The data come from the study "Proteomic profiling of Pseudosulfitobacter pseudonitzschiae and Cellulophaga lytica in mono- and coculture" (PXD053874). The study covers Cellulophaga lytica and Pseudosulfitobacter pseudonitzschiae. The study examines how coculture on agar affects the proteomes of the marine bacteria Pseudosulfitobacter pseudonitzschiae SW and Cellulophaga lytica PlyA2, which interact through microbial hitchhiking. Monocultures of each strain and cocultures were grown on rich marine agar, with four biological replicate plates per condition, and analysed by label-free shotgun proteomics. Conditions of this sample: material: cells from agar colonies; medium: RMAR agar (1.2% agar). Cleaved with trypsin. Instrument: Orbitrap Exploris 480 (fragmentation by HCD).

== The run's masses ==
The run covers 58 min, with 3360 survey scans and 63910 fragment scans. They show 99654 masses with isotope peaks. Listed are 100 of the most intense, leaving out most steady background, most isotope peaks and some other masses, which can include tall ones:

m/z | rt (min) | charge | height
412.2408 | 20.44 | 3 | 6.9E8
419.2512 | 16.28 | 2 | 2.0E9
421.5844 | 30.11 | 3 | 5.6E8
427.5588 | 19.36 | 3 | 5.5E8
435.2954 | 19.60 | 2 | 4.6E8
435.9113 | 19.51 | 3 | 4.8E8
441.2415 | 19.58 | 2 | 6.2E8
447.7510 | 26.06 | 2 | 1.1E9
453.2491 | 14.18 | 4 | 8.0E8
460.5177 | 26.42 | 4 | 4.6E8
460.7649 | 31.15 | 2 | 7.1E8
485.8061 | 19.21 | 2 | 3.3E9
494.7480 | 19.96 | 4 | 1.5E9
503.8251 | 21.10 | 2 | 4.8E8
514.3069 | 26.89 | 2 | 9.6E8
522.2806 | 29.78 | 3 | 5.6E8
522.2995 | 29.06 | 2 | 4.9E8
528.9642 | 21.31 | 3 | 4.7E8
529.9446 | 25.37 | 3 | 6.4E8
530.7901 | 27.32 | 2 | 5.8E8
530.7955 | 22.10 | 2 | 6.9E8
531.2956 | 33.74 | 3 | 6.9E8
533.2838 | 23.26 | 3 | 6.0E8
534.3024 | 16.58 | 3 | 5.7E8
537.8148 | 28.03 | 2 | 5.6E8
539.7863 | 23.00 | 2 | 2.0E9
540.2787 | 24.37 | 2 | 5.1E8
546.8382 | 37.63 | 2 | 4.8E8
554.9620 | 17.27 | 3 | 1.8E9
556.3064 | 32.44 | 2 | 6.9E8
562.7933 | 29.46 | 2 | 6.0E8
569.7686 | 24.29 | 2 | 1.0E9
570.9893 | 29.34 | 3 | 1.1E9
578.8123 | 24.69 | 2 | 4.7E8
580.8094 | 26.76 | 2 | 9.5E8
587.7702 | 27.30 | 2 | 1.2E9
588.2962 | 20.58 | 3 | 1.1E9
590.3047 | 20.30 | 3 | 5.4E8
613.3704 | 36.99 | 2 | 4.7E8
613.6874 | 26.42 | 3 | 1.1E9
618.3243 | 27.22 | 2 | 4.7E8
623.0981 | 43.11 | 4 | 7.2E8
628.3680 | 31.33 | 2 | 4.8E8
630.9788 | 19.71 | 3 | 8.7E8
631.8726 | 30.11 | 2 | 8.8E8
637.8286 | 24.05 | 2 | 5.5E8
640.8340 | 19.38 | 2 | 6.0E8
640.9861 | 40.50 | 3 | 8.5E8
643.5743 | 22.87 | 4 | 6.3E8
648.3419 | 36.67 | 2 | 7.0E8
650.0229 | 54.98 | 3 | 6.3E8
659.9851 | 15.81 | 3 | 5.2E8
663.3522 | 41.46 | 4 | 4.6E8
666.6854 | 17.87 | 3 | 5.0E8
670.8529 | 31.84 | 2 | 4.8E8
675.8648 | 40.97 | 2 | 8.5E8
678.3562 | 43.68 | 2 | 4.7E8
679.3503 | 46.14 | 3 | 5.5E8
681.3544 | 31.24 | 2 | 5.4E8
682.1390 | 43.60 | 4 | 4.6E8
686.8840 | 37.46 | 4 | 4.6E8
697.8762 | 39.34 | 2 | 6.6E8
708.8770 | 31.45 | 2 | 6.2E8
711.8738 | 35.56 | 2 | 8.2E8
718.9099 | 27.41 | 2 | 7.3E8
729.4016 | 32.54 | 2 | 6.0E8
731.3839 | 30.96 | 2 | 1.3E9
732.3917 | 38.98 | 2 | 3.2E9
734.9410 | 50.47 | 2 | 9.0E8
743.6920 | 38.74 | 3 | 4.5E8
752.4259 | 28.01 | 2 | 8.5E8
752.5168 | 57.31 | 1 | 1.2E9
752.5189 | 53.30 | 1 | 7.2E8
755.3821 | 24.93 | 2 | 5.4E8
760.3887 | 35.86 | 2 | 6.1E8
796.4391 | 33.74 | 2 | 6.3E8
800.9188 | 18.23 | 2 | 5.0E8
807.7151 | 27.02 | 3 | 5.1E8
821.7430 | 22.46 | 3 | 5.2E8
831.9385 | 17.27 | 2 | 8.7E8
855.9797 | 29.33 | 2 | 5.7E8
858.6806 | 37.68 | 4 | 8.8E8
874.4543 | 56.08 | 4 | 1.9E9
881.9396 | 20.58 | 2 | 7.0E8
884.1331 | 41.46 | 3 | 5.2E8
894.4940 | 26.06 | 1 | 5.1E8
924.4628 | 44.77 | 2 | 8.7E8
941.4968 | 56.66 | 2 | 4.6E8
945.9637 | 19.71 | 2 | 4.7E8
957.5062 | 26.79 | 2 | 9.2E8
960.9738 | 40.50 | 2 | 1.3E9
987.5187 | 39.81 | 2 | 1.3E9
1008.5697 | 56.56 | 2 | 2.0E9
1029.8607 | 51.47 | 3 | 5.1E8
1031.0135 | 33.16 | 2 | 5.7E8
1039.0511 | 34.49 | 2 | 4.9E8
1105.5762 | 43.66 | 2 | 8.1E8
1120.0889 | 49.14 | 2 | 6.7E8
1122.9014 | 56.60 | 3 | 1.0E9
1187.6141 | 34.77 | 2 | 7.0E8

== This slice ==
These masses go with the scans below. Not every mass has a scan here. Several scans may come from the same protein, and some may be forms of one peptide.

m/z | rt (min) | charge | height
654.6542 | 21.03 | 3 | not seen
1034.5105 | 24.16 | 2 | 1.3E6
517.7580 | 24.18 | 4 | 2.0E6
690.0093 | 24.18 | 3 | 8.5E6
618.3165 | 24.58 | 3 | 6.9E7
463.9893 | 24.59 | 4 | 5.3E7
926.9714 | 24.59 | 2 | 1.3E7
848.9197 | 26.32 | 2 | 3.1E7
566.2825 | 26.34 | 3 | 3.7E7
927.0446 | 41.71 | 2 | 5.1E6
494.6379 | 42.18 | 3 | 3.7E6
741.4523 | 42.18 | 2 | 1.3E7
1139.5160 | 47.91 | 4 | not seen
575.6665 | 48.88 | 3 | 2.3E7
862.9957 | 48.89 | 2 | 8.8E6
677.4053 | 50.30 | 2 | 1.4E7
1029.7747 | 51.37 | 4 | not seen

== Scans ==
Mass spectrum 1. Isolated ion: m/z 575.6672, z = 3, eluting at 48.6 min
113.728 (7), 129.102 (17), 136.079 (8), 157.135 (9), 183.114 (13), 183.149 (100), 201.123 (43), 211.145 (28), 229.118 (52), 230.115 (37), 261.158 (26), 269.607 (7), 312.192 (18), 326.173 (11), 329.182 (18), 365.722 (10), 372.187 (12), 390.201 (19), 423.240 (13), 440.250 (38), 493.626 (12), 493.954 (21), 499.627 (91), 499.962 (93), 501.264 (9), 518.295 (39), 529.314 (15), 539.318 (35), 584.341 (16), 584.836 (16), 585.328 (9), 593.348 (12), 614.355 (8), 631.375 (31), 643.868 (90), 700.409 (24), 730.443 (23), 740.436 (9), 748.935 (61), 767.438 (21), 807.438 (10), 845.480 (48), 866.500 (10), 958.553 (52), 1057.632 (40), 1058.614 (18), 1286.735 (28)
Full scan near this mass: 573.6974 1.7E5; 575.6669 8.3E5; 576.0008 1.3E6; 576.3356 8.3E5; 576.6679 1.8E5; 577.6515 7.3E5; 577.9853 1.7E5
Fragment annotation: y2 +NK 261.158; y3 +E 390.201; y4 +K 518.295; y5 +I 631.375; y6 +V 730.443; y6++ 365.722; y7 +D 845.480; y7++ 423.240; y8 +L 958.553; y9 +V 1057.632; y9++ 529.314; y10++ +Q 593.348; y11 +T 1286.735; y11++ 643.868; y12++ +I 700.409; y13++ +P 748.935; y13+++ 499.627; b2 +ID 229.118; b3 +P 326.173; b7 767.438; y1-H2O 129.102; y3-H2O 372.187; y4-NH3 501.264; y5-NH3 614.355; y10-H2O++ 584.341; y10-NH3++ 584.836; y13-NH3++ 740.436; a2 201.123; int. PI-CO 183.149; int. PI 211.145; int. TQ 230.115; int. PIT 312.192; int. TQV 329.182; int. PITQ 440.250; int. PITQV 539.318; y13+++ M+1 499.962
Ranking:
  IDPITQVLDVIKENK: 0.99

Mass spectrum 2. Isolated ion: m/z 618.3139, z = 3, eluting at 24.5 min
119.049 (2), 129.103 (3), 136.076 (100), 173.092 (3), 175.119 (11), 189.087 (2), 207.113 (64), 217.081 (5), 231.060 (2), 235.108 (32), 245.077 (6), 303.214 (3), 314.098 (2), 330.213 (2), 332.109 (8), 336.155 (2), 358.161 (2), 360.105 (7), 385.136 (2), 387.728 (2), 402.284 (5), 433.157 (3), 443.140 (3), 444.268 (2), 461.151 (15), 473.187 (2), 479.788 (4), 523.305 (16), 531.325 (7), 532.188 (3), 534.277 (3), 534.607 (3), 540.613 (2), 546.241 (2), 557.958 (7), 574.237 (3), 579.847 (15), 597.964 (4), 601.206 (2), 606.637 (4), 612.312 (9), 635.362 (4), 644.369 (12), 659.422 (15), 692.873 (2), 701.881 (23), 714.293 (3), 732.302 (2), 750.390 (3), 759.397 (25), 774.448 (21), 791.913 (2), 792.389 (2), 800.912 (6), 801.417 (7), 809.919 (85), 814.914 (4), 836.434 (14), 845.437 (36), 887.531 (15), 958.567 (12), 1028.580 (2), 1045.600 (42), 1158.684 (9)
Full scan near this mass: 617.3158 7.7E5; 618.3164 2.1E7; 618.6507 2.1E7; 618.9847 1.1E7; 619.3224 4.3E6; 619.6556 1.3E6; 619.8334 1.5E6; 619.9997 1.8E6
Fragment annotation: y1 +R 175.119; y2 +K 303.214; y3 +V 402.284; y4 +E 531.325; y5 +K 659.422; y5++ 330.213; y6 +D 774.448; y6++ 387.728; y7 +I 887.531; y7++ 444.268; y8 +A 958.567; y8++ 479.788; y9 +S 1045.600; y9++ 523.305; y10 +I 1158.684; y10++ 579.847; y11++ +E 644.369; y12++ +D 701.881; y13++ +D 759.397; y14++ +T 809.919; y15++ +A 845.437; b2 +YA 235.108; b3 +T 336.155; y9-NH3 1028.580; y11-H2O++ 635.362; y12-H2O++ 692.873; y13-H2O++ 750.390; y14-H2O++ 800.912; y15-H2O++ 836.434; a2 207.113; parent-H2O+++ 612.312; int. AT 173.092; int. TD-CO 189.087; int. TD 217.081; int. DD 231.060; int. DE 245.077; int. TDD-H2O 314.098; int. TDD 332.109; int. DEI 358.161; int. DDE 360.105; int. TDDE 461.151; int. DDEI 473.187; imm. Y 136.076; y14-H2O++ M+1 801.417
Ranking:
  YATDDEISAIDKEVKR: 0.99

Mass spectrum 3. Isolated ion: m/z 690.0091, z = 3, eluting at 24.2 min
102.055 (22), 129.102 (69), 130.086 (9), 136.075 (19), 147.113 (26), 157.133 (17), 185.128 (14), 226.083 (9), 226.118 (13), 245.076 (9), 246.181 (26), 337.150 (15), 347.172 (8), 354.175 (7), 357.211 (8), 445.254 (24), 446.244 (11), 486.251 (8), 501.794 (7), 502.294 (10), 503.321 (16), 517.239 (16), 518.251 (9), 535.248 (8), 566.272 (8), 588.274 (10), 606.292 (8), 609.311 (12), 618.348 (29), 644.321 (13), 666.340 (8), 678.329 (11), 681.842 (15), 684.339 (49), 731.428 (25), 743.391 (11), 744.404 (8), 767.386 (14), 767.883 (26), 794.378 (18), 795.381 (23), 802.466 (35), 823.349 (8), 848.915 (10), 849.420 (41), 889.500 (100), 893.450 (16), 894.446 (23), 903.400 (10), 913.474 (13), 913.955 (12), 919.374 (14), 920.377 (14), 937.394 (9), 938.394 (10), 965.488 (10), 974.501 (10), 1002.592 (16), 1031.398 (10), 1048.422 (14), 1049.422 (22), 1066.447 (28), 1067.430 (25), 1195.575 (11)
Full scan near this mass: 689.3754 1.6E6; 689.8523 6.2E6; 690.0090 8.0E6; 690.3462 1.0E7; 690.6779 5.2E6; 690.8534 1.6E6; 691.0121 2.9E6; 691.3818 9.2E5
Fragment annotation: y1 +K 147.113; y2 +V 246.181; y4 +KE 503.321; y5 +D 618.348; y6 +I 731.428; y7 +A 802.466; y8 +S 889.500; y8++ 445.254; y9 +I 1002.592; y9++ 501.794; y14++ 767.386; y15++ +Y 848.915; b4 535.248; b5 +A 606.292; b6++ +T 354.175; b8 +DD 937.394; b9 +E 1066.447; y1-H2O 129.102; y1-NH3 130.086; y3-H2O 357.211; b2-H2O 226.083; b4-H2O 517.239; b5-H2O 588.274; b8-H2O 919.374; b8-NH3 920.377; b9-H2O 1048.422; b9-NH3 1049.422; b16-NH3++ 903.400; a1 102.055; parent-NH3+++ 684.339; int. AI-CO 157.133; int. AI 185.128; int. DE 245.076; imm. Y 136.075; b8 M+1 938.394
Ranking:
  ENKYATDDEISAIDKEVK: 0.99

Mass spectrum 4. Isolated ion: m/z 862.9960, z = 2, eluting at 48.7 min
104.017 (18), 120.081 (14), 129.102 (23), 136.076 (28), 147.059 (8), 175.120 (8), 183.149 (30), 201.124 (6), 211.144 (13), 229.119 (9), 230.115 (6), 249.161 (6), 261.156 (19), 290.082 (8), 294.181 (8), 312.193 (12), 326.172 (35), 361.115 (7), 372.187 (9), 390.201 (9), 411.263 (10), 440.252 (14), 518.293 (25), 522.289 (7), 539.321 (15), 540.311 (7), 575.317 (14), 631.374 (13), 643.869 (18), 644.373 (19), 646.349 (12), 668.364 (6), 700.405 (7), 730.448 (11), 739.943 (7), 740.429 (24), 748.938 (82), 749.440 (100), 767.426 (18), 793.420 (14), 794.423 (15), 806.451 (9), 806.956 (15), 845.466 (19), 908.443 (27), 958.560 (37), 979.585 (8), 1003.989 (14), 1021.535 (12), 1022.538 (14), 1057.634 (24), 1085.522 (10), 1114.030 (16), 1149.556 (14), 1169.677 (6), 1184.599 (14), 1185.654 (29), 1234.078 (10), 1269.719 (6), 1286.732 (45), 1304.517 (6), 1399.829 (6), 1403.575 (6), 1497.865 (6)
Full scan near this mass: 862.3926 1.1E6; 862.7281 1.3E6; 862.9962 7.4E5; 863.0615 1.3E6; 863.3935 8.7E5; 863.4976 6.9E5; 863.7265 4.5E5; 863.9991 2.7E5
Same neutral mass as scan 1, in a different charge state and at about the same time. Recurring here: scan 1's y6, y7, y8, y9, y11, y11++, y12++ and y13++.
Fragment annotation: y2 +NK 261.156; y3 +E 390.201; y4 +K 518.293; y5 +I 631.374; y6 +V 730.448; y7 +D 845.466; y8 +L 958.560; y9 +V 1057.634; y11 +TQ 1286.732; y11++ 643.869; y12 +I 1399.829; y12++ 700.405; y13++ +P 748.938; y14++ +D 806.451; b2 +ID 229.119; b3 +P 326.172; b5 +IT 540.311; b6 +Q 668.364; b7 +V 767.426; y1-H2O 129.102; y3-H2O 372.187; y11-NH3 1269.719; y13-H2O++ 739.943; y13-NH3++ 740.429; b5-H2O 522.289; a2 201.124; int. PI-CO 183.149; int. PI 211.144; int. TQ 230.115; int. PIT-H2O 294.181; int. PIT 312.193; int. PITQ 440.252; int. PITQV 539.321; y11++ M+1 644.373; y13++ M+1 749.440; y14++ M+1 806.956
Ranking:
  IDPITQVLDVIKENK: 0.99

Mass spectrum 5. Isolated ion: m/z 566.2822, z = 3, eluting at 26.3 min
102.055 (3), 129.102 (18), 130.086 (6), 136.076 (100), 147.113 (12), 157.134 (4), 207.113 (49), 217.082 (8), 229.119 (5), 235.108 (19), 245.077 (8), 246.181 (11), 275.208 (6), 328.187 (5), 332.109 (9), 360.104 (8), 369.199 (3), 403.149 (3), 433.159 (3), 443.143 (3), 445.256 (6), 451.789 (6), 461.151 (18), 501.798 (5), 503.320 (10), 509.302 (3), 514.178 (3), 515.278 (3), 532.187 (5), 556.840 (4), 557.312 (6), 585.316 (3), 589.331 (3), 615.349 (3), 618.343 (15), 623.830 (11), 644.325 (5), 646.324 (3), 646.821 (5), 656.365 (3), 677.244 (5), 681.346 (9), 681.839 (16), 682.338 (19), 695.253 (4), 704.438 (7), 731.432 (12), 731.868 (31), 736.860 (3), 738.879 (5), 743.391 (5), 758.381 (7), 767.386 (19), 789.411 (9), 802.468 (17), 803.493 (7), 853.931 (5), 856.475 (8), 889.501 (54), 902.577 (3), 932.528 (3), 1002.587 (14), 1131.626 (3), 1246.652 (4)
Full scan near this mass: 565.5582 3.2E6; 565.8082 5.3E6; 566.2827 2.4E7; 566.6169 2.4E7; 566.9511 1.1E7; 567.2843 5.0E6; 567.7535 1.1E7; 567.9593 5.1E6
Relative to scan 2, the neutral mass is about 156.10 Da lighter. Recurring here: scan 2's b2. Moved by the same mass: scan 2's y2 to 147.113 (y1 here), y3 to 246.181 (y2 here), y5 to 503.320 (y4 here), y6 to 618.343 (y5 here), y7 to 731.432 (y6 here).
Fragment annotation: y1 +K 147.113; y2 +V 246.181; y4 +KE 503.320; y5 +D 618.343; y6 +I 731.432; y7 +A 802.468; y8 +S 889.501; y8++ 445.256; y9 +I 1002.587; y9++ 501.798; y10 +E 1131.626; y11 +D 1246.652; y11++ 623.830; y12++ +D 681.346; y13++ +T 731.868; y14++ +A 767.386; b2 +YA 235.108; b6 695.253; y1-H2O 129.102; y1-NH3 130.086; y10-H2O++ 557.312; y14-H2O++ 758.381; b6-H2O 677.244; a2 207.113; int. TD 217.082; int. ID 229.119; int. DE 245.077; int. TDD 332.109; int. DDE 360.104; int. ATDD 403.149; int. TDDE 461.151; imm. E 102.055; imm. Y 136.076
Ranking:
  YATDDEISAIDKEVK: 0.99

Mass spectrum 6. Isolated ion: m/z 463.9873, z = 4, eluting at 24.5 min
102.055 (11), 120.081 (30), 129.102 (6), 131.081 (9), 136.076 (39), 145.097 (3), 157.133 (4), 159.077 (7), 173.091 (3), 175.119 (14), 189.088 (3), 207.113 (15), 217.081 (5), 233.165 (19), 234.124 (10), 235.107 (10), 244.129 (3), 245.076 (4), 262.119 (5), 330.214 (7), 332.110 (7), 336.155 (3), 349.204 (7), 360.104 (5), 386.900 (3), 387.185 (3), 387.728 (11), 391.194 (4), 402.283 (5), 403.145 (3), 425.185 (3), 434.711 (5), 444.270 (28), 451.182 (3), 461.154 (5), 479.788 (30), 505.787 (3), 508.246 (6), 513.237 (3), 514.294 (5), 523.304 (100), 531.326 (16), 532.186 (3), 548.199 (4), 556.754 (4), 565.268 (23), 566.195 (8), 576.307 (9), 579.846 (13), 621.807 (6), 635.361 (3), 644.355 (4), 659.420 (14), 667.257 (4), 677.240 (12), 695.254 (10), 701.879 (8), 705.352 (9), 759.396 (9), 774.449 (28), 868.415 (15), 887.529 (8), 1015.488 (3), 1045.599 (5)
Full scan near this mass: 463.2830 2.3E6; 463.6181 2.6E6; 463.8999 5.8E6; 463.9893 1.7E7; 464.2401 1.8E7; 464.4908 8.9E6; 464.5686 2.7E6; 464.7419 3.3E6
The same neutral mass as scan 2, in a different charge state and at about the same time. The peaks in common include that scan's y7, y7++, y8++, y9, y9++, y10++, y12++ and y13++.
Fragment annotation: y1 +R 175.119; y3 +VK 402.283; y4 +E 531.326; y5 +K 659.420; y5++ 330.214; y6 +D 774.449; y6++ 387.728; y7 +I 887.529; y7++ 444.270; y8++ +A 479.788; y9 +S 1045.599; y9++ 523.304; y9+++ 349.204; y10++ +I 579.846; y10+++ 386.900; y12++ +DE 701.879; y13++ +D 759.396; b2 +YA 235.107; b3 +T 336.155; b4 +D 451.182; b6 +DE 695.254; y4-NH3 514.294; y11-H2O++ 635.361; b5-H2O 548.199; b6-H2O 677.240; a2 207.113; a6 667.257; int. SA-CO 131.081; int. AT-CO 145.097; int. SA 159.077; int. AT 173.091; int. TD-CO 189.088; int. TD 217.081; int. DK 244.129; int. DE 245.076; int. TDD 332.110; int. DDE 360.104; int. SAID 387.185; int. ATDD 403.145; int. TDDE 461.154; imm. E 102.055; imm. Y 136.076
Ranking:
  YATDDEISAIDKEVKR: 0.99

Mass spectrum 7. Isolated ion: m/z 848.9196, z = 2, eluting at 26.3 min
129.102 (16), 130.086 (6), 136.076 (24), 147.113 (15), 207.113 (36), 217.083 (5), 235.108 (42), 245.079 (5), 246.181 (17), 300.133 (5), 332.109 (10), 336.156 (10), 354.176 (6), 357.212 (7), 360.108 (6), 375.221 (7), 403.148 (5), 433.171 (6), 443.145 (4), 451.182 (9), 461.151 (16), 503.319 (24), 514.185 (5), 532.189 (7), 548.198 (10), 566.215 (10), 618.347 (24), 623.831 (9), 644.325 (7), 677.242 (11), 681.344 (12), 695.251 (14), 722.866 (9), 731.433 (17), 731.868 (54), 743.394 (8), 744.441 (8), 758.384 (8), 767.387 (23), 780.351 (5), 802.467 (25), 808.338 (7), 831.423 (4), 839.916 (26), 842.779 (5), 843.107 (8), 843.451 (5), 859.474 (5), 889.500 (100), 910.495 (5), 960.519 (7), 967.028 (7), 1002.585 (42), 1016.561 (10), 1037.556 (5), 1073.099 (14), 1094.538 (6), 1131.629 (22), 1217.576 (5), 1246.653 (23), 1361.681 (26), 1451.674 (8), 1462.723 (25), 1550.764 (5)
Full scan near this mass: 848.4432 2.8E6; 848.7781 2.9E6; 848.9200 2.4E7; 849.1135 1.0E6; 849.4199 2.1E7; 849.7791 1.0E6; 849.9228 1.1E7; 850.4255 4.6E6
Same neutral mass as scan 5, in a different charge state and at about the same time. Shared peaks include scan 5's y8, y9, y10, y11, y11++, y12++, y13++ and y14++.
Fragment annotation: y1 +K 147.113; y2 +V 246.181; y3 +E 375.221; y4 +K 503.319; y5 +D 618.347; y6 +I 731.433; y7 +A 802.467; y8 +S 889.500; y9 +I 1002.585; y10 +E 1131.629; y11 +D 1246.653; y11++ 623.831; y12 +D 1361.681; y12++ 681.344; y13 +T 1462.723; y13++ 731.868; y14++ +A 767.387; b2 +YA 235.108; b3 +T 336.156; b4 +D 451.182; b5 +D 566.215; b6 +E 695.251; b7 +I 808.338; y1-H2O 129.102; y1-NH3 130.086; y3-H2O 357.212; y13-H2O++ 722.866; y14-H2O++ 758.384; b4-H2O 433.171; b5-H2O 548.198; b6-H2O 677.242; a2 207.113; parent-H2O++ 839.916; int. TD 217.083; int. DE 245.079; int. TDD 332.109; int. ATDD 403.148; int. TDDE 461.151; imm. Y 136.076
Ranking:
  YATDDEISAIDKEVK: 0.99

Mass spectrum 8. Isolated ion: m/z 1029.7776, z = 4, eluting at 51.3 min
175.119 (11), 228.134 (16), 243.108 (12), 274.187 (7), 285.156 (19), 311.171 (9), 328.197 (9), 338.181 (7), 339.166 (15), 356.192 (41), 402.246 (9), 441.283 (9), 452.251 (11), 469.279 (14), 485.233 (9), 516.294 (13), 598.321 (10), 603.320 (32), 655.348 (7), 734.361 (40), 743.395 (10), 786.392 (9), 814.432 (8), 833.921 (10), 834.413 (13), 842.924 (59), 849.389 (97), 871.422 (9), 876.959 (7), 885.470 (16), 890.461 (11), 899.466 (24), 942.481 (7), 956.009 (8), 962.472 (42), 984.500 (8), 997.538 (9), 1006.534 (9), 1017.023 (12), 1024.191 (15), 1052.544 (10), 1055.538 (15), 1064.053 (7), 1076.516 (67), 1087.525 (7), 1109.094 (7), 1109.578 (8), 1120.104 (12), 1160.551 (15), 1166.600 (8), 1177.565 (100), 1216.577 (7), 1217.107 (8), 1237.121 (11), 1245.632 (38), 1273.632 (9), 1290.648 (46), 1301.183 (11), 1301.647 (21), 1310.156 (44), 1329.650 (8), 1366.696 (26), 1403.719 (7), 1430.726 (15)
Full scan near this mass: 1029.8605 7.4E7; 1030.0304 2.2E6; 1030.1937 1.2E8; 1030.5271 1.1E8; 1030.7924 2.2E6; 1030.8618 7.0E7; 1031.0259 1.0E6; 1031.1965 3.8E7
Fragment annotation: no assignments
Ranking: no reliable match

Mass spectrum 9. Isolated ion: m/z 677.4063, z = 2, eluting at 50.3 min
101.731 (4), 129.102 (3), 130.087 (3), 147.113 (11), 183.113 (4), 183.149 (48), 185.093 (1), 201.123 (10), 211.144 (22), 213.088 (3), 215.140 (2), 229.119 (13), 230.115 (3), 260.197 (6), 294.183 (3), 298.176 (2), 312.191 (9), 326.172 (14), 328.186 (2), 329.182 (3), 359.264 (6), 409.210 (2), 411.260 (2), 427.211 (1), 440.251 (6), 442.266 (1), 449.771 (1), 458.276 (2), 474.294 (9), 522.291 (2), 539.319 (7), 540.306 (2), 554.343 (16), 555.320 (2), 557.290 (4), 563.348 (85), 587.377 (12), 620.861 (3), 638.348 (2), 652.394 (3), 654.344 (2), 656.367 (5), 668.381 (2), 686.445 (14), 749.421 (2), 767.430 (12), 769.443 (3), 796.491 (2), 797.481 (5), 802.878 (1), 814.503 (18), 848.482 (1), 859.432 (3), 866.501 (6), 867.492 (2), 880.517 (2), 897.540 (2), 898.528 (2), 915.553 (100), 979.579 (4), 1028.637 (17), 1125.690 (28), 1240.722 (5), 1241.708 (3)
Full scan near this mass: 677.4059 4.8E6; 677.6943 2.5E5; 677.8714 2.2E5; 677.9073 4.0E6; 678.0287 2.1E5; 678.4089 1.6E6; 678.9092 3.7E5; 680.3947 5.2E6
Against scan 4, this peptide measures about 371.18 Da lighter. The peaks in common include that scan's b2, b3, b5 and b7. Moved by the same mass: scan 4's y4 to 147.113 (y1 here), y5 to 260.197 (y2 here), y6 to 359.264 (y3 here), y7 to 474.294 (y4 here), y8 to 587.377 (y5 here).
Fragment annotation: y1 +K 147.113; y2 +I 260.197; y3 +V 359.264; y4 +D 474.294; y5 +L 587.377; y6 +V 686.445; y7 +Q 814.503; y8 +T 915.553; y8++ 458.276; y9 +I 1028.637; y10 +P 1125.690; y10++ 563.348; y11 +D 1240.722; y11++ 620.861; b2 +ID 229.119; b3 +P 326.172; b5 +IT 540.306; b7 +QV 767.430; b8 +L 880.517; y1-H2O 129.102; y1-NH3 130.087; y7-H2O 796.491; y7-NH3 797.481; y8-H2O 897.540; y8-NH3 898.528; y8-NH3++ 449.771; y10-H2O++ 554.343; b5-H2O 522.291; b7-H2O 749.421; a2 201.123; a3 298.176; int. PI-CO 183.149; int. DP-CO 185.093; int. PI 211.144; int. DP 213.088; int. IT 215.140; int. TQ 230.115; int. PIT-H2O 294.183; int. PIT 312.191; int. VLD 328.186; int. TQV 329.182; int. PITQ 440.251; int. ITQV 442.266; int. PITQV 539.319
Ranking:
  IDPITQVLDVIK: 0.99

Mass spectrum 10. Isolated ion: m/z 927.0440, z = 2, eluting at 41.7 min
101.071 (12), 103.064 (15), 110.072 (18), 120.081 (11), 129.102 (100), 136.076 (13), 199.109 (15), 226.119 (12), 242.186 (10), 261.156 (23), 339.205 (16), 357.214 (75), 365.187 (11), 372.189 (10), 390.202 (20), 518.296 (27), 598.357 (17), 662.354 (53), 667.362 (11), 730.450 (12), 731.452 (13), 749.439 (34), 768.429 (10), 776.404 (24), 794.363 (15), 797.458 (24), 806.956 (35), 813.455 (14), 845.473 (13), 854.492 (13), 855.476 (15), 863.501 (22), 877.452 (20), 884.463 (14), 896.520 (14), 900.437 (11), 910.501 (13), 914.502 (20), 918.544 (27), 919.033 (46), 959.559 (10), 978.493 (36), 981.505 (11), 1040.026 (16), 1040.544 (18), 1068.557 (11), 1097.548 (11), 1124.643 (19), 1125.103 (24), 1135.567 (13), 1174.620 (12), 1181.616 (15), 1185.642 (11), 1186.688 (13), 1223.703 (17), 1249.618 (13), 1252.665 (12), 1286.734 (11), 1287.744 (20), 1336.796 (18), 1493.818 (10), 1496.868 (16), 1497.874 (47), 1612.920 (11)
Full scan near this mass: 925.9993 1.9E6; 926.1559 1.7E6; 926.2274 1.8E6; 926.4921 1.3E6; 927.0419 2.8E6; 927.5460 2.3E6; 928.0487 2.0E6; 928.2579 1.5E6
Compared with scan 1, the neutral mass is about 128.09 Da heavier. Recurring here: that scan's y2, y3, y4, y6, y7 and y11. Moved by the same mass: that scan's b2 to 357.214 (b3 here).
Fragment annotation: y2 +NK 261.156; y3 +E 390.202; y4 +K 518.296; y6 +VI 730.450; y7 +D 845.473; y11 1286.734; y13 +PI 1496.868; b2 +KI 242.186; b3 +D 357.214; y1-H2O 129.102; y3-H2O 372.189; y15-NH3++ 854.492; b3-H2O 339.205; imm. Q 101.071
Ranking:
  KIDPITQVLDVIKENK: 0.99

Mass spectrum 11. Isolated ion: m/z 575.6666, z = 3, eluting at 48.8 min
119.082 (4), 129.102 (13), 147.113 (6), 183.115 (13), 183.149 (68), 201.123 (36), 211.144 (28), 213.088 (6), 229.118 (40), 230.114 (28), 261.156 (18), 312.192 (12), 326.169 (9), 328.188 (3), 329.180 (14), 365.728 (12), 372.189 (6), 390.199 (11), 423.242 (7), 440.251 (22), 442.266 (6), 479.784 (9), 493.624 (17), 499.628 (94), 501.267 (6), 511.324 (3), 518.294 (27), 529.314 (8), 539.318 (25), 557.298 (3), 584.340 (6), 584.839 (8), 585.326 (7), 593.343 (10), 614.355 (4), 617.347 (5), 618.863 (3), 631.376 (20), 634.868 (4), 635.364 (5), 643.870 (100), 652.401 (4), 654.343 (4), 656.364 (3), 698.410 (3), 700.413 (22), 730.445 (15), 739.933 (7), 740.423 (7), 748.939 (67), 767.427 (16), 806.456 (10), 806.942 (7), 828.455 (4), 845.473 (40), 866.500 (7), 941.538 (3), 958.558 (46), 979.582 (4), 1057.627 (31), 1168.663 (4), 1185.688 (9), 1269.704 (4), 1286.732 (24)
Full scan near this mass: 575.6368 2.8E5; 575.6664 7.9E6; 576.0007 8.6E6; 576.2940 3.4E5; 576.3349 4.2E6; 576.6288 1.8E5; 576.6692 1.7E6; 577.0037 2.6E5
Same neutral mass as scan 4, at another charge and at about the same time. Recurring here: scan 4's y7, y8, y9, y11, y11++, y12++, y13++ and y14++.
Fragment annotation: y1 +K 147.113; y2 +N 261.156; y3 +E 390.199; y4 +K 518.294; y5 +I 631.376; y6 +V 730.445; y6++ 365.728; y7 +D 845.473; y7++ 423.242; y8 +L 958.558; y8++ 479.784; y9 +V 1057.627; y9++ 529.314; y10 +Q 1185.688; y10++ 593.343; y11 +T 1286.732; y11++ 643.870; y12++ +I 700.413; y13++ +P 748.939; y13+++ 499.628; y14++ +D 806.456; b2 +ID 229.118; b3 +P 326.169; b7 767.427; y1-H2O 129.102; y3-H2O 372.189; y4-NH3 501.267; y5-NH3 614.355; y7-NH3 828.455; y8-NH3 941.538; y10-NH3 1168.663; y10-H2O++ 584.340; y10-NH3++ 584.839; y11-NH3 1269.704; y11-H2O++ 634.868; y11-NH3++ 635.364; y13-H2O++ 739.933; y13-NH3++ 740.423; a2 201.123; int. PI-CO 183.149; int. PI 211.144; int. DP 213.088; int. TQ 230.114; int. PIT 312.192; int. VLD 328.188; int. TQV 329.180; int. PITQ 440.251; int. ITQV 442.266; int. PITQV 539.318; int. PITQVL 652.401
Ranking:
  IDPITQVLDVIKENK: 0.99

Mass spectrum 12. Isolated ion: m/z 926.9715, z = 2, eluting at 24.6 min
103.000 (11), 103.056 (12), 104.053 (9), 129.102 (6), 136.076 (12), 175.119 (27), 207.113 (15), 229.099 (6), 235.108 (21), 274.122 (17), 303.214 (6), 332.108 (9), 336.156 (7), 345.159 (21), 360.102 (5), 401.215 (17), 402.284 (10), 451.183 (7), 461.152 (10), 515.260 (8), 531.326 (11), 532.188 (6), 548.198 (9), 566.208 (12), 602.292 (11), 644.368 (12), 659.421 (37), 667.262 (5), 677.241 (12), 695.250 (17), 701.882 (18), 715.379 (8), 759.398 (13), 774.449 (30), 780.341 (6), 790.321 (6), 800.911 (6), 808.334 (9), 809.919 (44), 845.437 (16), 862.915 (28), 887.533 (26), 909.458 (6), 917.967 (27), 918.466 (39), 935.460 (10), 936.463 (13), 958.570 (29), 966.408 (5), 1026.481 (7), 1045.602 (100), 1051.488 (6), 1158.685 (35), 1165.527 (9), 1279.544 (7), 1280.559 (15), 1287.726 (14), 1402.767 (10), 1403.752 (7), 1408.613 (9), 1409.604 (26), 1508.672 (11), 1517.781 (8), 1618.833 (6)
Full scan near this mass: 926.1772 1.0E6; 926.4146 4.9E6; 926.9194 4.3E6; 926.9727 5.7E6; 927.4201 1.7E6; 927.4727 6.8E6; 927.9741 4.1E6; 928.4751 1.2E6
Same neutral mass as scan 6, in a different charge state and at about the same time. Recurring here: scan 6's y3, y4, y5, y6, y7, y9, y12++ and y13++.
Fragment annotation: y1 +R 175.119; y2 +K 303.214; y3 +V 402.284; y4 +E 531.326; y5 +K 659.421; y6 +D 774.449; y7 +I 887.533; y8 +A 958.570; y9 +S 1045.602; y10 +I 1158.685; y11 +E 1287.726; y11++ 644.368; y12 +D 1402.767; y12++ 701.882; y13 +D 1517.781; y13++ 759.398; y14 +T 1618.833; y14++ 809.919; y15++ +A 845.437; b2 +YA 235.108; b3 +T 336.156; b4 +D 451.183; b5 +D 566.208; b6 +E 695.250; b7 +I 808.334; b9 +SA 966.408; y14-H2O++ 800.911; b5-H2O 548.198; b6-H2O 677.241; b7-H2O 790.321; a2 207.113; a6 667.262; a7 780.341; parent-H2O++ 917.967; int. TDD 332.108; int. DDE 360.102; int. TDDE 461.152; imm. Y 136.076; parent-H2O++ M+1 918.466
Ranking:
  YATDDEISAIDKEVKR: 0.99
Likely interfering peptide: AAMAVEDNDGYLSNPER [z=2] - b3 274.122; b4 345.159; y3 401.215; y4 515.260; y5 602.292; y6 715.379; y8 935.460

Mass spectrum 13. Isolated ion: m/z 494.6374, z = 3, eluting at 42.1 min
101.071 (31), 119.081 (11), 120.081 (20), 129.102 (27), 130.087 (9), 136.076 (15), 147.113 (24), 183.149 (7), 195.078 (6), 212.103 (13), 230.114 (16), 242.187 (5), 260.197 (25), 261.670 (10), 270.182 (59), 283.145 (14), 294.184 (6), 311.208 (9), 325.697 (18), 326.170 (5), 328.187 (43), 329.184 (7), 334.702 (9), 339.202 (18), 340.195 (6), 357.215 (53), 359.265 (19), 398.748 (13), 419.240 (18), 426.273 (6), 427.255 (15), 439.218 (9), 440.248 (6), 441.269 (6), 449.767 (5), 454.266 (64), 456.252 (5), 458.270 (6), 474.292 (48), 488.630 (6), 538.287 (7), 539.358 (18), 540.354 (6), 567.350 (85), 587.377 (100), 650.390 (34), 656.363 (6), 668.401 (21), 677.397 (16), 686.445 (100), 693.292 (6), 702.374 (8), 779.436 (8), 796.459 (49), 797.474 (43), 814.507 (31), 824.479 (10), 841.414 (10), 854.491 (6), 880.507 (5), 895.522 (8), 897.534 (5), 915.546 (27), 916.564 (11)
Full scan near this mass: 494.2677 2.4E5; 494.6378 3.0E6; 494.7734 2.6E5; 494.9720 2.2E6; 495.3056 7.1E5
Compared with scan 9, this peptide measures about 128.09 Da heavier. The peaks in common include scan 9's y1, y2, y3, y4, y5, y6, y7 and y8. Moved by the same mass: scan 9's b2 to 357.215 (b3 here), b3 to 454.266 (b4 here), b5 to 668.401 (b6 here), b7 to 895.522 (b8 here).
Fragment annotation: y1 +K 147.113; y2 +I 260.197; y3 +V 359.265; y4 +D 474.292; y5 +L 587.377; y6 +V 686.445; y7 +Q 814.507; y8 +T 915.546; y12++ 677.397; b2 +KI 242.187; b3 +D 357.215; b4 +P 454.266; b5 +I 567.350; b6 +T 668.401; b6++ 334.702; b7 +Q 796.459; b8 +V 895.522; y1-H2O 129.102; y1-NH3 130.087; y7-NH3 797.474; y7-H2O++ 398.748; y8-H2O 897.534; y8-NH3++ 449.767; b3-H2O 339.202; b6-H2O 650.390; b6-H2O++ 325.697; b7-NH3 779.436; a4 426.273; a5 539.358; parent-H2O+++ 488.630; int. TQ-H2O 212.103; int. TQ 230.114; int. IDP 326.170; int. VLD 328.187; int. TQV 329.184; int. VLDV 427.255; int. PITQ 440.248; int. LDVI 441.269; imm. Q 101.071
Ranking:
  KIDPITQVLDVIK: 0.99

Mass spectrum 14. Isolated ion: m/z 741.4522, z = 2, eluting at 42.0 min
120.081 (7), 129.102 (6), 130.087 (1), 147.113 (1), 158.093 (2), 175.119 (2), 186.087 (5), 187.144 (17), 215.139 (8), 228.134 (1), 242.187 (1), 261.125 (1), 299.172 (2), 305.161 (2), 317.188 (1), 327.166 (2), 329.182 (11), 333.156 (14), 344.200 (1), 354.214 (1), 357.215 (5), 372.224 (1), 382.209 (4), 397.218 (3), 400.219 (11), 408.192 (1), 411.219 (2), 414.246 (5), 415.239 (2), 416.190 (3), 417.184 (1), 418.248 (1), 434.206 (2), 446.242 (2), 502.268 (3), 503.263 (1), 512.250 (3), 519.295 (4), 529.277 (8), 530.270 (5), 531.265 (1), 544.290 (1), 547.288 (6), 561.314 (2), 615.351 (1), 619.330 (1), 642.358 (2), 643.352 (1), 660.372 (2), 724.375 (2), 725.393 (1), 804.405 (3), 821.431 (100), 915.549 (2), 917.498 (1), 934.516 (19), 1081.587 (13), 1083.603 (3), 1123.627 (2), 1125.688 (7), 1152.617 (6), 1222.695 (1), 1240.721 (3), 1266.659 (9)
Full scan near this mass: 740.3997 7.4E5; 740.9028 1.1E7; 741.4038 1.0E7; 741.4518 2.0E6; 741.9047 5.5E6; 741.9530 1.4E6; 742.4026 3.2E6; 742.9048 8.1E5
Same neutral mass as scan 13, at another charge and at about the same time. Shared peaks include that scan's b2, b3, y1 and y8.
Fragment annotation: y1 +K 147.113; y8 915.549; y10 +PI 1125.688; y11 +D 1240.721; b2 +KI 242.187; b3 +D 357.215; b10 1123.627; b11 +V 1222.695; y1-H2O 129.102; y1-NH3 130.087
Ranking:
  KIDPITQVLDVIK: 0.90
Likely interfering peptide: TINAFIPYFPAAR [z=2] - y1 175.119; b2 215.139; b3 329.182; b4 400.219; y4 414.246; b5 547.288; y5 561.314; b6 660.372; y6 724.375; y7 821.431; y8 934.516; y9 1081.587; y10 1152.617; y11 1266.659

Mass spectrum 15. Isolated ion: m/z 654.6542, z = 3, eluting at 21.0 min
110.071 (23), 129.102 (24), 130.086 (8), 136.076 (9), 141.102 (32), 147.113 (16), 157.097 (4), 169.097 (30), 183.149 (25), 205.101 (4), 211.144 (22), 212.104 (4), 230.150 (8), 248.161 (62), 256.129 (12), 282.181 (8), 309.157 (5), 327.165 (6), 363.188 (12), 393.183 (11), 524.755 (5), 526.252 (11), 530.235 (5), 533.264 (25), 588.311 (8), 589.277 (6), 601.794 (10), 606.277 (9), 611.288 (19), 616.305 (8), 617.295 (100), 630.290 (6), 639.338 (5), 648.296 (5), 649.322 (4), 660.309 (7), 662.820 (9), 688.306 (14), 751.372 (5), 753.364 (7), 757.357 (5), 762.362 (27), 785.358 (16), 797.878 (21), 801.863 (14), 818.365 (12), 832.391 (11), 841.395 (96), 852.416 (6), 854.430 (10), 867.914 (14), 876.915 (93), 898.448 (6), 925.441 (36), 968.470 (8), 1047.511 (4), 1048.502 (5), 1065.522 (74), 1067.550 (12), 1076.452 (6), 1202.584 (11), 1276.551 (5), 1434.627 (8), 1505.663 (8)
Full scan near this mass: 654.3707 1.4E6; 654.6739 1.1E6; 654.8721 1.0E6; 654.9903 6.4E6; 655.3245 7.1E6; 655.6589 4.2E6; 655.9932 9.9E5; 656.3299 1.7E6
Fragment annotation: no assignments
Ranking: unidentified
Some peaks fit a peptide that may have been co-isolated: LPASAGTYHPNTNLYDTK [z=3] - y1 147.113; b2 211.144; y2 248.161; b3 282.181; y3 363.188; y4 526.252; y5 639.338; y7 854.430; b9 898.448; y8 968.470; y9 1065.522; y10 1202.584

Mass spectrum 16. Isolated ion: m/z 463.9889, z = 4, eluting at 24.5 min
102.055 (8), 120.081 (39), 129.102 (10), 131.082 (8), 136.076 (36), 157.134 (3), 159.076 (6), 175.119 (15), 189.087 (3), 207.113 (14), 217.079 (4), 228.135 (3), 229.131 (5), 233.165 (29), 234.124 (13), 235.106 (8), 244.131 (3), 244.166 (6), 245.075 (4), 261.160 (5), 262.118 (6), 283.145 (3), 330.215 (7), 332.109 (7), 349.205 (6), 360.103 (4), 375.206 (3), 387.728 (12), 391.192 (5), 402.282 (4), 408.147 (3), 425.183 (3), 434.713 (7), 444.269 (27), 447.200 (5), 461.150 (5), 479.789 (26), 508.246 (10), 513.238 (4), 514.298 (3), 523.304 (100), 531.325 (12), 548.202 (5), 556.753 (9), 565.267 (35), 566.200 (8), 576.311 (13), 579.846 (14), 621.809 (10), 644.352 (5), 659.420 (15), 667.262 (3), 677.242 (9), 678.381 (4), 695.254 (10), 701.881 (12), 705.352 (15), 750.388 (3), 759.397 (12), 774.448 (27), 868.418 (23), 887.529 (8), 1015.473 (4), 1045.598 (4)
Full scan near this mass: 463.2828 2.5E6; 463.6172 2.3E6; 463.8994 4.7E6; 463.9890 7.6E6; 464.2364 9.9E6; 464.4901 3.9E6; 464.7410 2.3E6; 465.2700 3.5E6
Same neutral mass as scan 12, at another charge and at about the same time. The peaks in common include that scan's y3, y4, y5, y6, y7, y9, y12++ and y13++.
Fragment annotation: y1 +R 175.119; y3 +VK 402.282; y4 +E 531.325; y5 +K 659.420; y5++ 330.215; y6 +D 774.448; y6++ 387.728; y7 +I 887.529; y7++ 444.269; y8++ +A 479.789; y9 +S 1045.598; y9++ 523.304; y9+++ 349.205; y10++ +I 579.846; y12++ +DE 701.881; y13++ +D 759.397; b2 +YA 235.106; b6 695.254; y4-NH3 514.298; y13-H2O++ 750.388; b5-H2O 548.202; b6-H2O 677.242; a2 207.113; a6 667.262; int. SA-CO 131.082; int. SA 159.076; int. DK 244.131; int. DE 245.075; int. TDD 332.109; int. DDE 360.103; int. TDDE 461.150; imm. E 102.055; imm. Y 136.076
Ranking:
  YATDDEISAIDKEVKR: 0.99

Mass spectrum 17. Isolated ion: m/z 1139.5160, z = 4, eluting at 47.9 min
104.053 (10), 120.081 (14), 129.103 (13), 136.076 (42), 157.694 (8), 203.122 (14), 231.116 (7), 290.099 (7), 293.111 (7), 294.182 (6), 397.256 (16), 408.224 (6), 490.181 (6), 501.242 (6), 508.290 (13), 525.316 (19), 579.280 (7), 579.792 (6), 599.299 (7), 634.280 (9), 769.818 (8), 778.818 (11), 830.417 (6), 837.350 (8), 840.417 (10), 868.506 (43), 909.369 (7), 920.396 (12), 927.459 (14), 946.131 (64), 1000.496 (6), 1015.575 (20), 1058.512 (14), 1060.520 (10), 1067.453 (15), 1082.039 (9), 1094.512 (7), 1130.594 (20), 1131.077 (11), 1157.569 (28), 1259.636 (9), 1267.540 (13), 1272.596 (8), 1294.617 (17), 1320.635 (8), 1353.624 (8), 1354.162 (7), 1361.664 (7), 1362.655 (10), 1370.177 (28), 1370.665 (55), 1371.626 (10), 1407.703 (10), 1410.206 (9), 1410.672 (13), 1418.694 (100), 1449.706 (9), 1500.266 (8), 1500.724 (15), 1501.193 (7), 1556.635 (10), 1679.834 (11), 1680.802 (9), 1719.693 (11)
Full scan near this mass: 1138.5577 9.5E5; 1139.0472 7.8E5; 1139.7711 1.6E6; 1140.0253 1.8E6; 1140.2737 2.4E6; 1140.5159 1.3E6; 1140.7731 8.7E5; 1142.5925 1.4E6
Fragment annotation: y3 +HKL 397.256; y4 +Q 525.316; y7 +PFV 868.506; y8 +F 1015.575; y8++ 508.290; y9 +D 1130.594; y10 +E 1259.636; y13 +YEQ 1679.834; y13++ 840.417; y17++ 1094.512; y22++ 1370.177; y23++ +P 1418.694; y23+++ 946.131; y24+++ +Y 1000.496; b2 +MV 231.116; b7 920.396; b8 +F 1067.453; b10 +AE 1267.540; b10++ 634.280; b13 +SSD 1556.635; b13++ 778.818; b14 +Y 1719.693; y11-NH3 1370.665; y22-NH3++ 1361.664; b13-H2O++ 769.818; a2 203.122; int. SSD 290.099; int. PPV 294.182; int. PPVN 408.224; imm. M 104.053; imm. F 120.081; imm. Y 136.076
Ranking:
  MVKEC[+71.0371]EEFAESSDYPPVNQLYDMVYEQEDFPFVQHKL: 0.90

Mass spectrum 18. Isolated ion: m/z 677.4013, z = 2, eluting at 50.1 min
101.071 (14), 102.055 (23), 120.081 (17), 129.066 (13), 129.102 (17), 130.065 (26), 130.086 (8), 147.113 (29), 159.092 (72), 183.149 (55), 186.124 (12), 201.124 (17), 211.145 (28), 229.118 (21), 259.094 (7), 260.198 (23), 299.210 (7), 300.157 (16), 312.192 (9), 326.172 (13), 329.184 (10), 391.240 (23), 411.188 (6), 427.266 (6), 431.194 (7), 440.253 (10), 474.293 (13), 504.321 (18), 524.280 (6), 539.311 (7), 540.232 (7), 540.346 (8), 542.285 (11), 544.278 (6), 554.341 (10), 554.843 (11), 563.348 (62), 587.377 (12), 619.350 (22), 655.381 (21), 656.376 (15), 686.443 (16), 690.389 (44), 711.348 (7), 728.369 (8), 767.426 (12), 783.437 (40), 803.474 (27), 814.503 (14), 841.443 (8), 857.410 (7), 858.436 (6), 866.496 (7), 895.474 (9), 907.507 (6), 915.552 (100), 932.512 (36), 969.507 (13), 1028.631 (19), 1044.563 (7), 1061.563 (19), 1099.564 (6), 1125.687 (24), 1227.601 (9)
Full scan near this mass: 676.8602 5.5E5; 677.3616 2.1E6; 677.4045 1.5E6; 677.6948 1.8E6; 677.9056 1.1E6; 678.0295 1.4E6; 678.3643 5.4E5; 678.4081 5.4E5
Same precursor as scan 9 and at about the same time. The peaks in common include scan 9's y4, y5, y6, y7, y8, y9, y10 and y10++.
Fragment annotation: y1 +K 147.113; y2 +I 260.198; y4 +DV 474.293; y5 +L 587.377; y6 +V 686.443; y7 +Q 814.503; y8 +T 915.552; y9 +I 1028.631; y10 +P 1125.687; y10++ 563.348; b2 +ID 229.118; b3 +P 326.172; b7 767.426; y1-H2O 129.102; y1-NH3 130.086; y10-H2O++ 554.341; a2 201.124; int. PIT 312.192; int. TQV 329.184; int. PITQ 440.253; imm. Q 101.071; y10-H2O++ M+1 554.843
Ranking:
  IDPITQVLDVIK: 0.90
Likely interfering peptide: GAIGKLDQWEELADIMLK [z=3] - b2 129.066; y3 391.240; b5 427.266; y4 504.321; b6 540.346; y5 619.350; b7 655.381; y6 690.389; b8 783.437; y7 803.474; y8 932.512; b11 1227.601

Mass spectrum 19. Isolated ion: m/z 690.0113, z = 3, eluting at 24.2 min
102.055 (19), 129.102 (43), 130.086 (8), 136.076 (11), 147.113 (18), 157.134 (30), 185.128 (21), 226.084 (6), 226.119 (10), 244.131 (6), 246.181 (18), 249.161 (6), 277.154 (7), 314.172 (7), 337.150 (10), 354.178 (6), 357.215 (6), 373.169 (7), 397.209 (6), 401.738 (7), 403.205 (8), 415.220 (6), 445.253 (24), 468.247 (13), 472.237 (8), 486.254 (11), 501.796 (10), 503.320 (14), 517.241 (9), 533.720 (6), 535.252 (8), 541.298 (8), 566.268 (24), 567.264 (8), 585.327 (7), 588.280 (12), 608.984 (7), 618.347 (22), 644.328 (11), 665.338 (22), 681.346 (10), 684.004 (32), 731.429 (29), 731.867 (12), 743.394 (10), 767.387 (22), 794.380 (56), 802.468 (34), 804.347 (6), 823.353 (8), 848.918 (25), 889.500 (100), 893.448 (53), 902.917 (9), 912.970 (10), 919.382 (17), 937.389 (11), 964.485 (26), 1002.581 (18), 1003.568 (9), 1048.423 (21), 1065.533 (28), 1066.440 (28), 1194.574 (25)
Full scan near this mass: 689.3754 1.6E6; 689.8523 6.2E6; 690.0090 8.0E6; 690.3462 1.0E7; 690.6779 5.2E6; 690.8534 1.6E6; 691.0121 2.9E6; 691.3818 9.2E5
Same precursor as scan 3 and at about the same time. Recurring here: that scan's y6, y7, y8, y8++, y9, y9++, y14++ and y15++.
Fragment annotation: y1 +K 147.113; y2 +V 246.181; y4 +KE 503.320; y5 +D 618.347; y6 +I 731.429; y7 +A 802.468; y7++ 401.738; y8 +S 889.500; y8++ 445.253; y9 +I 1002.581; y9++ 501.796; y12++ +DDE 681.346; y13++ +T 731.867; y14++ +A 767.387; y15++ +Y 848.918; y16++ +K 912.970; y16+++ 608.984; b4 535.252; b8 937.389; b9 +E 1066.440; b9++ 533.720; y1-H2O 129.102; y1-NH3 130.086; y3-H2O 357.215; b2-H2O 226.084; b4-H2O 517.241; b5-H2O 588.280; b7-H2O 804.347; b8-H2O 919.382; b9-H2O 1048.423; b16-H2O++ 902.917; a1 102.055; parent-H2O+++ 684.004; int. DK 244.131; int. DKEV 472.237; imm. Y 136.076
Ranking:
  ENKYATDDEISAIDKEVK: 0.99
Likely interfering peptide: AIETAVEVYNNR [z=2] - b2 185.128; b3 314.172; y3 403.205; b4 415.220; b5 486.254; y4 566.268; b6 585.327; y5 665.338; y6 794.380; y7 893.448; y8 964.485; y9 1065.533; y10 1194.574

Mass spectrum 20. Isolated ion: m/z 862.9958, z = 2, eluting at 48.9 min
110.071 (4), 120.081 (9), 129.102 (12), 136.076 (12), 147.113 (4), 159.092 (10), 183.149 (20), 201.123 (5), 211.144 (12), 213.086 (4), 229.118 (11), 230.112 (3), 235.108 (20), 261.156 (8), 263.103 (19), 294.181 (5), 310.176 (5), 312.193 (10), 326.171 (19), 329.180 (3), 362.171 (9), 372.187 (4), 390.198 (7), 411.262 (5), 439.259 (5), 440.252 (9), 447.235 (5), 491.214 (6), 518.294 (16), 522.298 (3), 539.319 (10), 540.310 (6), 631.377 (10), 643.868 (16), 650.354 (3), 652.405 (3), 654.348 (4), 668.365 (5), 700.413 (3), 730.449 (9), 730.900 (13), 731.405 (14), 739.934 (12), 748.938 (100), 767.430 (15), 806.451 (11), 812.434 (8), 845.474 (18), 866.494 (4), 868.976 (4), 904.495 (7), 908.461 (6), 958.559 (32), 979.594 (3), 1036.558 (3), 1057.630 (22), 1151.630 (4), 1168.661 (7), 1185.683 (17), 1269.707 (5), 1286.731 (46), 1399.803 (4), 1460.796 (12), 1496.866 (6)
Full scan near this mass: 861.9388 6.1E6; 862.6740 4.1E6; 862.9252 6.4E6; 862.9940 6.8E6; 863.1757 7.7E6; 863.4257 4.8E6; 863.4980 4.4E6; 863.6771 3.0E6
The same precursor as scan 4 and at about the same time. The peaks in common include scan 4's y7, y8, y9, y11, y11++, y12++, y13++ and y14++.
Fragment annotation: y1 +K 147.113; y2 +N 261.156; y3 +E 390.198; y4 +K 518.294; y5 +I 631.377; y6 +V 730.449; y7 +D 845.474; y8 +L 958.559; y9 +V 1057.630; y10 +Q 1185.683; y11 +T 1286.731; y11++ 643.868; y12++ +I 700.413; y13 +P 1496.866; y13++ 748.938; y14++ +D 806.451; b2 +ID 229.118; b3 +P 326.171; b4 +I 439.259; b6 +TQ 668.365; b7 +V 767.430; y1-H2O 129.102; y3-H2O 372.187; y10-NH3 1168.661; y11-NH3 1269.707; y13-H2O++ 739.934; b6-H2O 650.354; a2 201.123; a4 411.262; int. PI-CO 183.149; int. PI 211.144; int. DP 213.086; int. TQ 230.112; int. PIT-H2O 294.181; int. PIT 312.193; int. TQV 329.180; int. PITQ 440.252; int. PITQV 539.319; int. PITQVL 652.405
Ranking:
  IDPITQVLDVIKENK: 0.99

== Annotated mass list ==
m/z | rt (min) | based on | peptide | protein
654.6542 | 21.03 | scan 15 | not assigned | -
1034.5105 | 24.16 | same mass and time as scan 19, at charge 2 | ENKYATDDEISAIDKEVK | pdhA
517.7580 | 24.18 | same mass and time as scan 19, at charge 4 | ENKYATDDEISAIDKEVK | pdhA
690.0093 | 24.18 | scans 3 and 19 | ENKYATDDEISAIDKEVK | pdhA
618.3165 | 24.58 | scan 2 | YATDDEISAIDKEVKR | pdhA
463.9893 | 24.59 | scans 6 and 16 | YATDDEISAIDKEVKR | pdhA
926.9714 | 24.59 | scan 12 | YATDDEISAIDKEVKR | pdhA
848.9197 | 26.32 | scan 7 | YATDDEISAIDKEVK | pdhA
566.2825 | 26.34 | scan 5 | YATDDEISAIDKEVK | pdhA
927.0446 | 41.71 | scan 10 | KIDPITQVLDVIKENK | pdhA
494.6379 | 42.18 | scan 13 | KIDPITQVLDVIK | pdhA
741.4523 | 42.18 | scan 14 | KIDPITQVLDVIK | pdhA
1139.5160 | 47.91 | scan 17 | MVKEC[+71.0371]EEFAESSDYPPVNQLYDMVYEQEDFPFVQHKL | pdhA
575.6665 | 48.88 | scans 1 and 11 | IDPITQVLDVIKENK | pdhA
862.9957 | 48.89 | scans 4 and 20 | IDPITQVLDVIKENK | pdhA
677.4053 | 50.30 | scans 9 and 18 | IDPITQVLDVIK | pdhA
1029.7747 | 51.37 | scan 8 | not assigned | -

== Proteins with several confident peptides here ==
- Scans 1, 2, 3, 4, 5, 6, 7, 9, 10, 11, 12, 13, 14, 16, 17, 18, 19 and 20: 8 peptides of Pyruvate dehydrogenase E1 component subunit alpha (pdhA, F0REB7). These scans cover residues 264-332 of its 332 residues.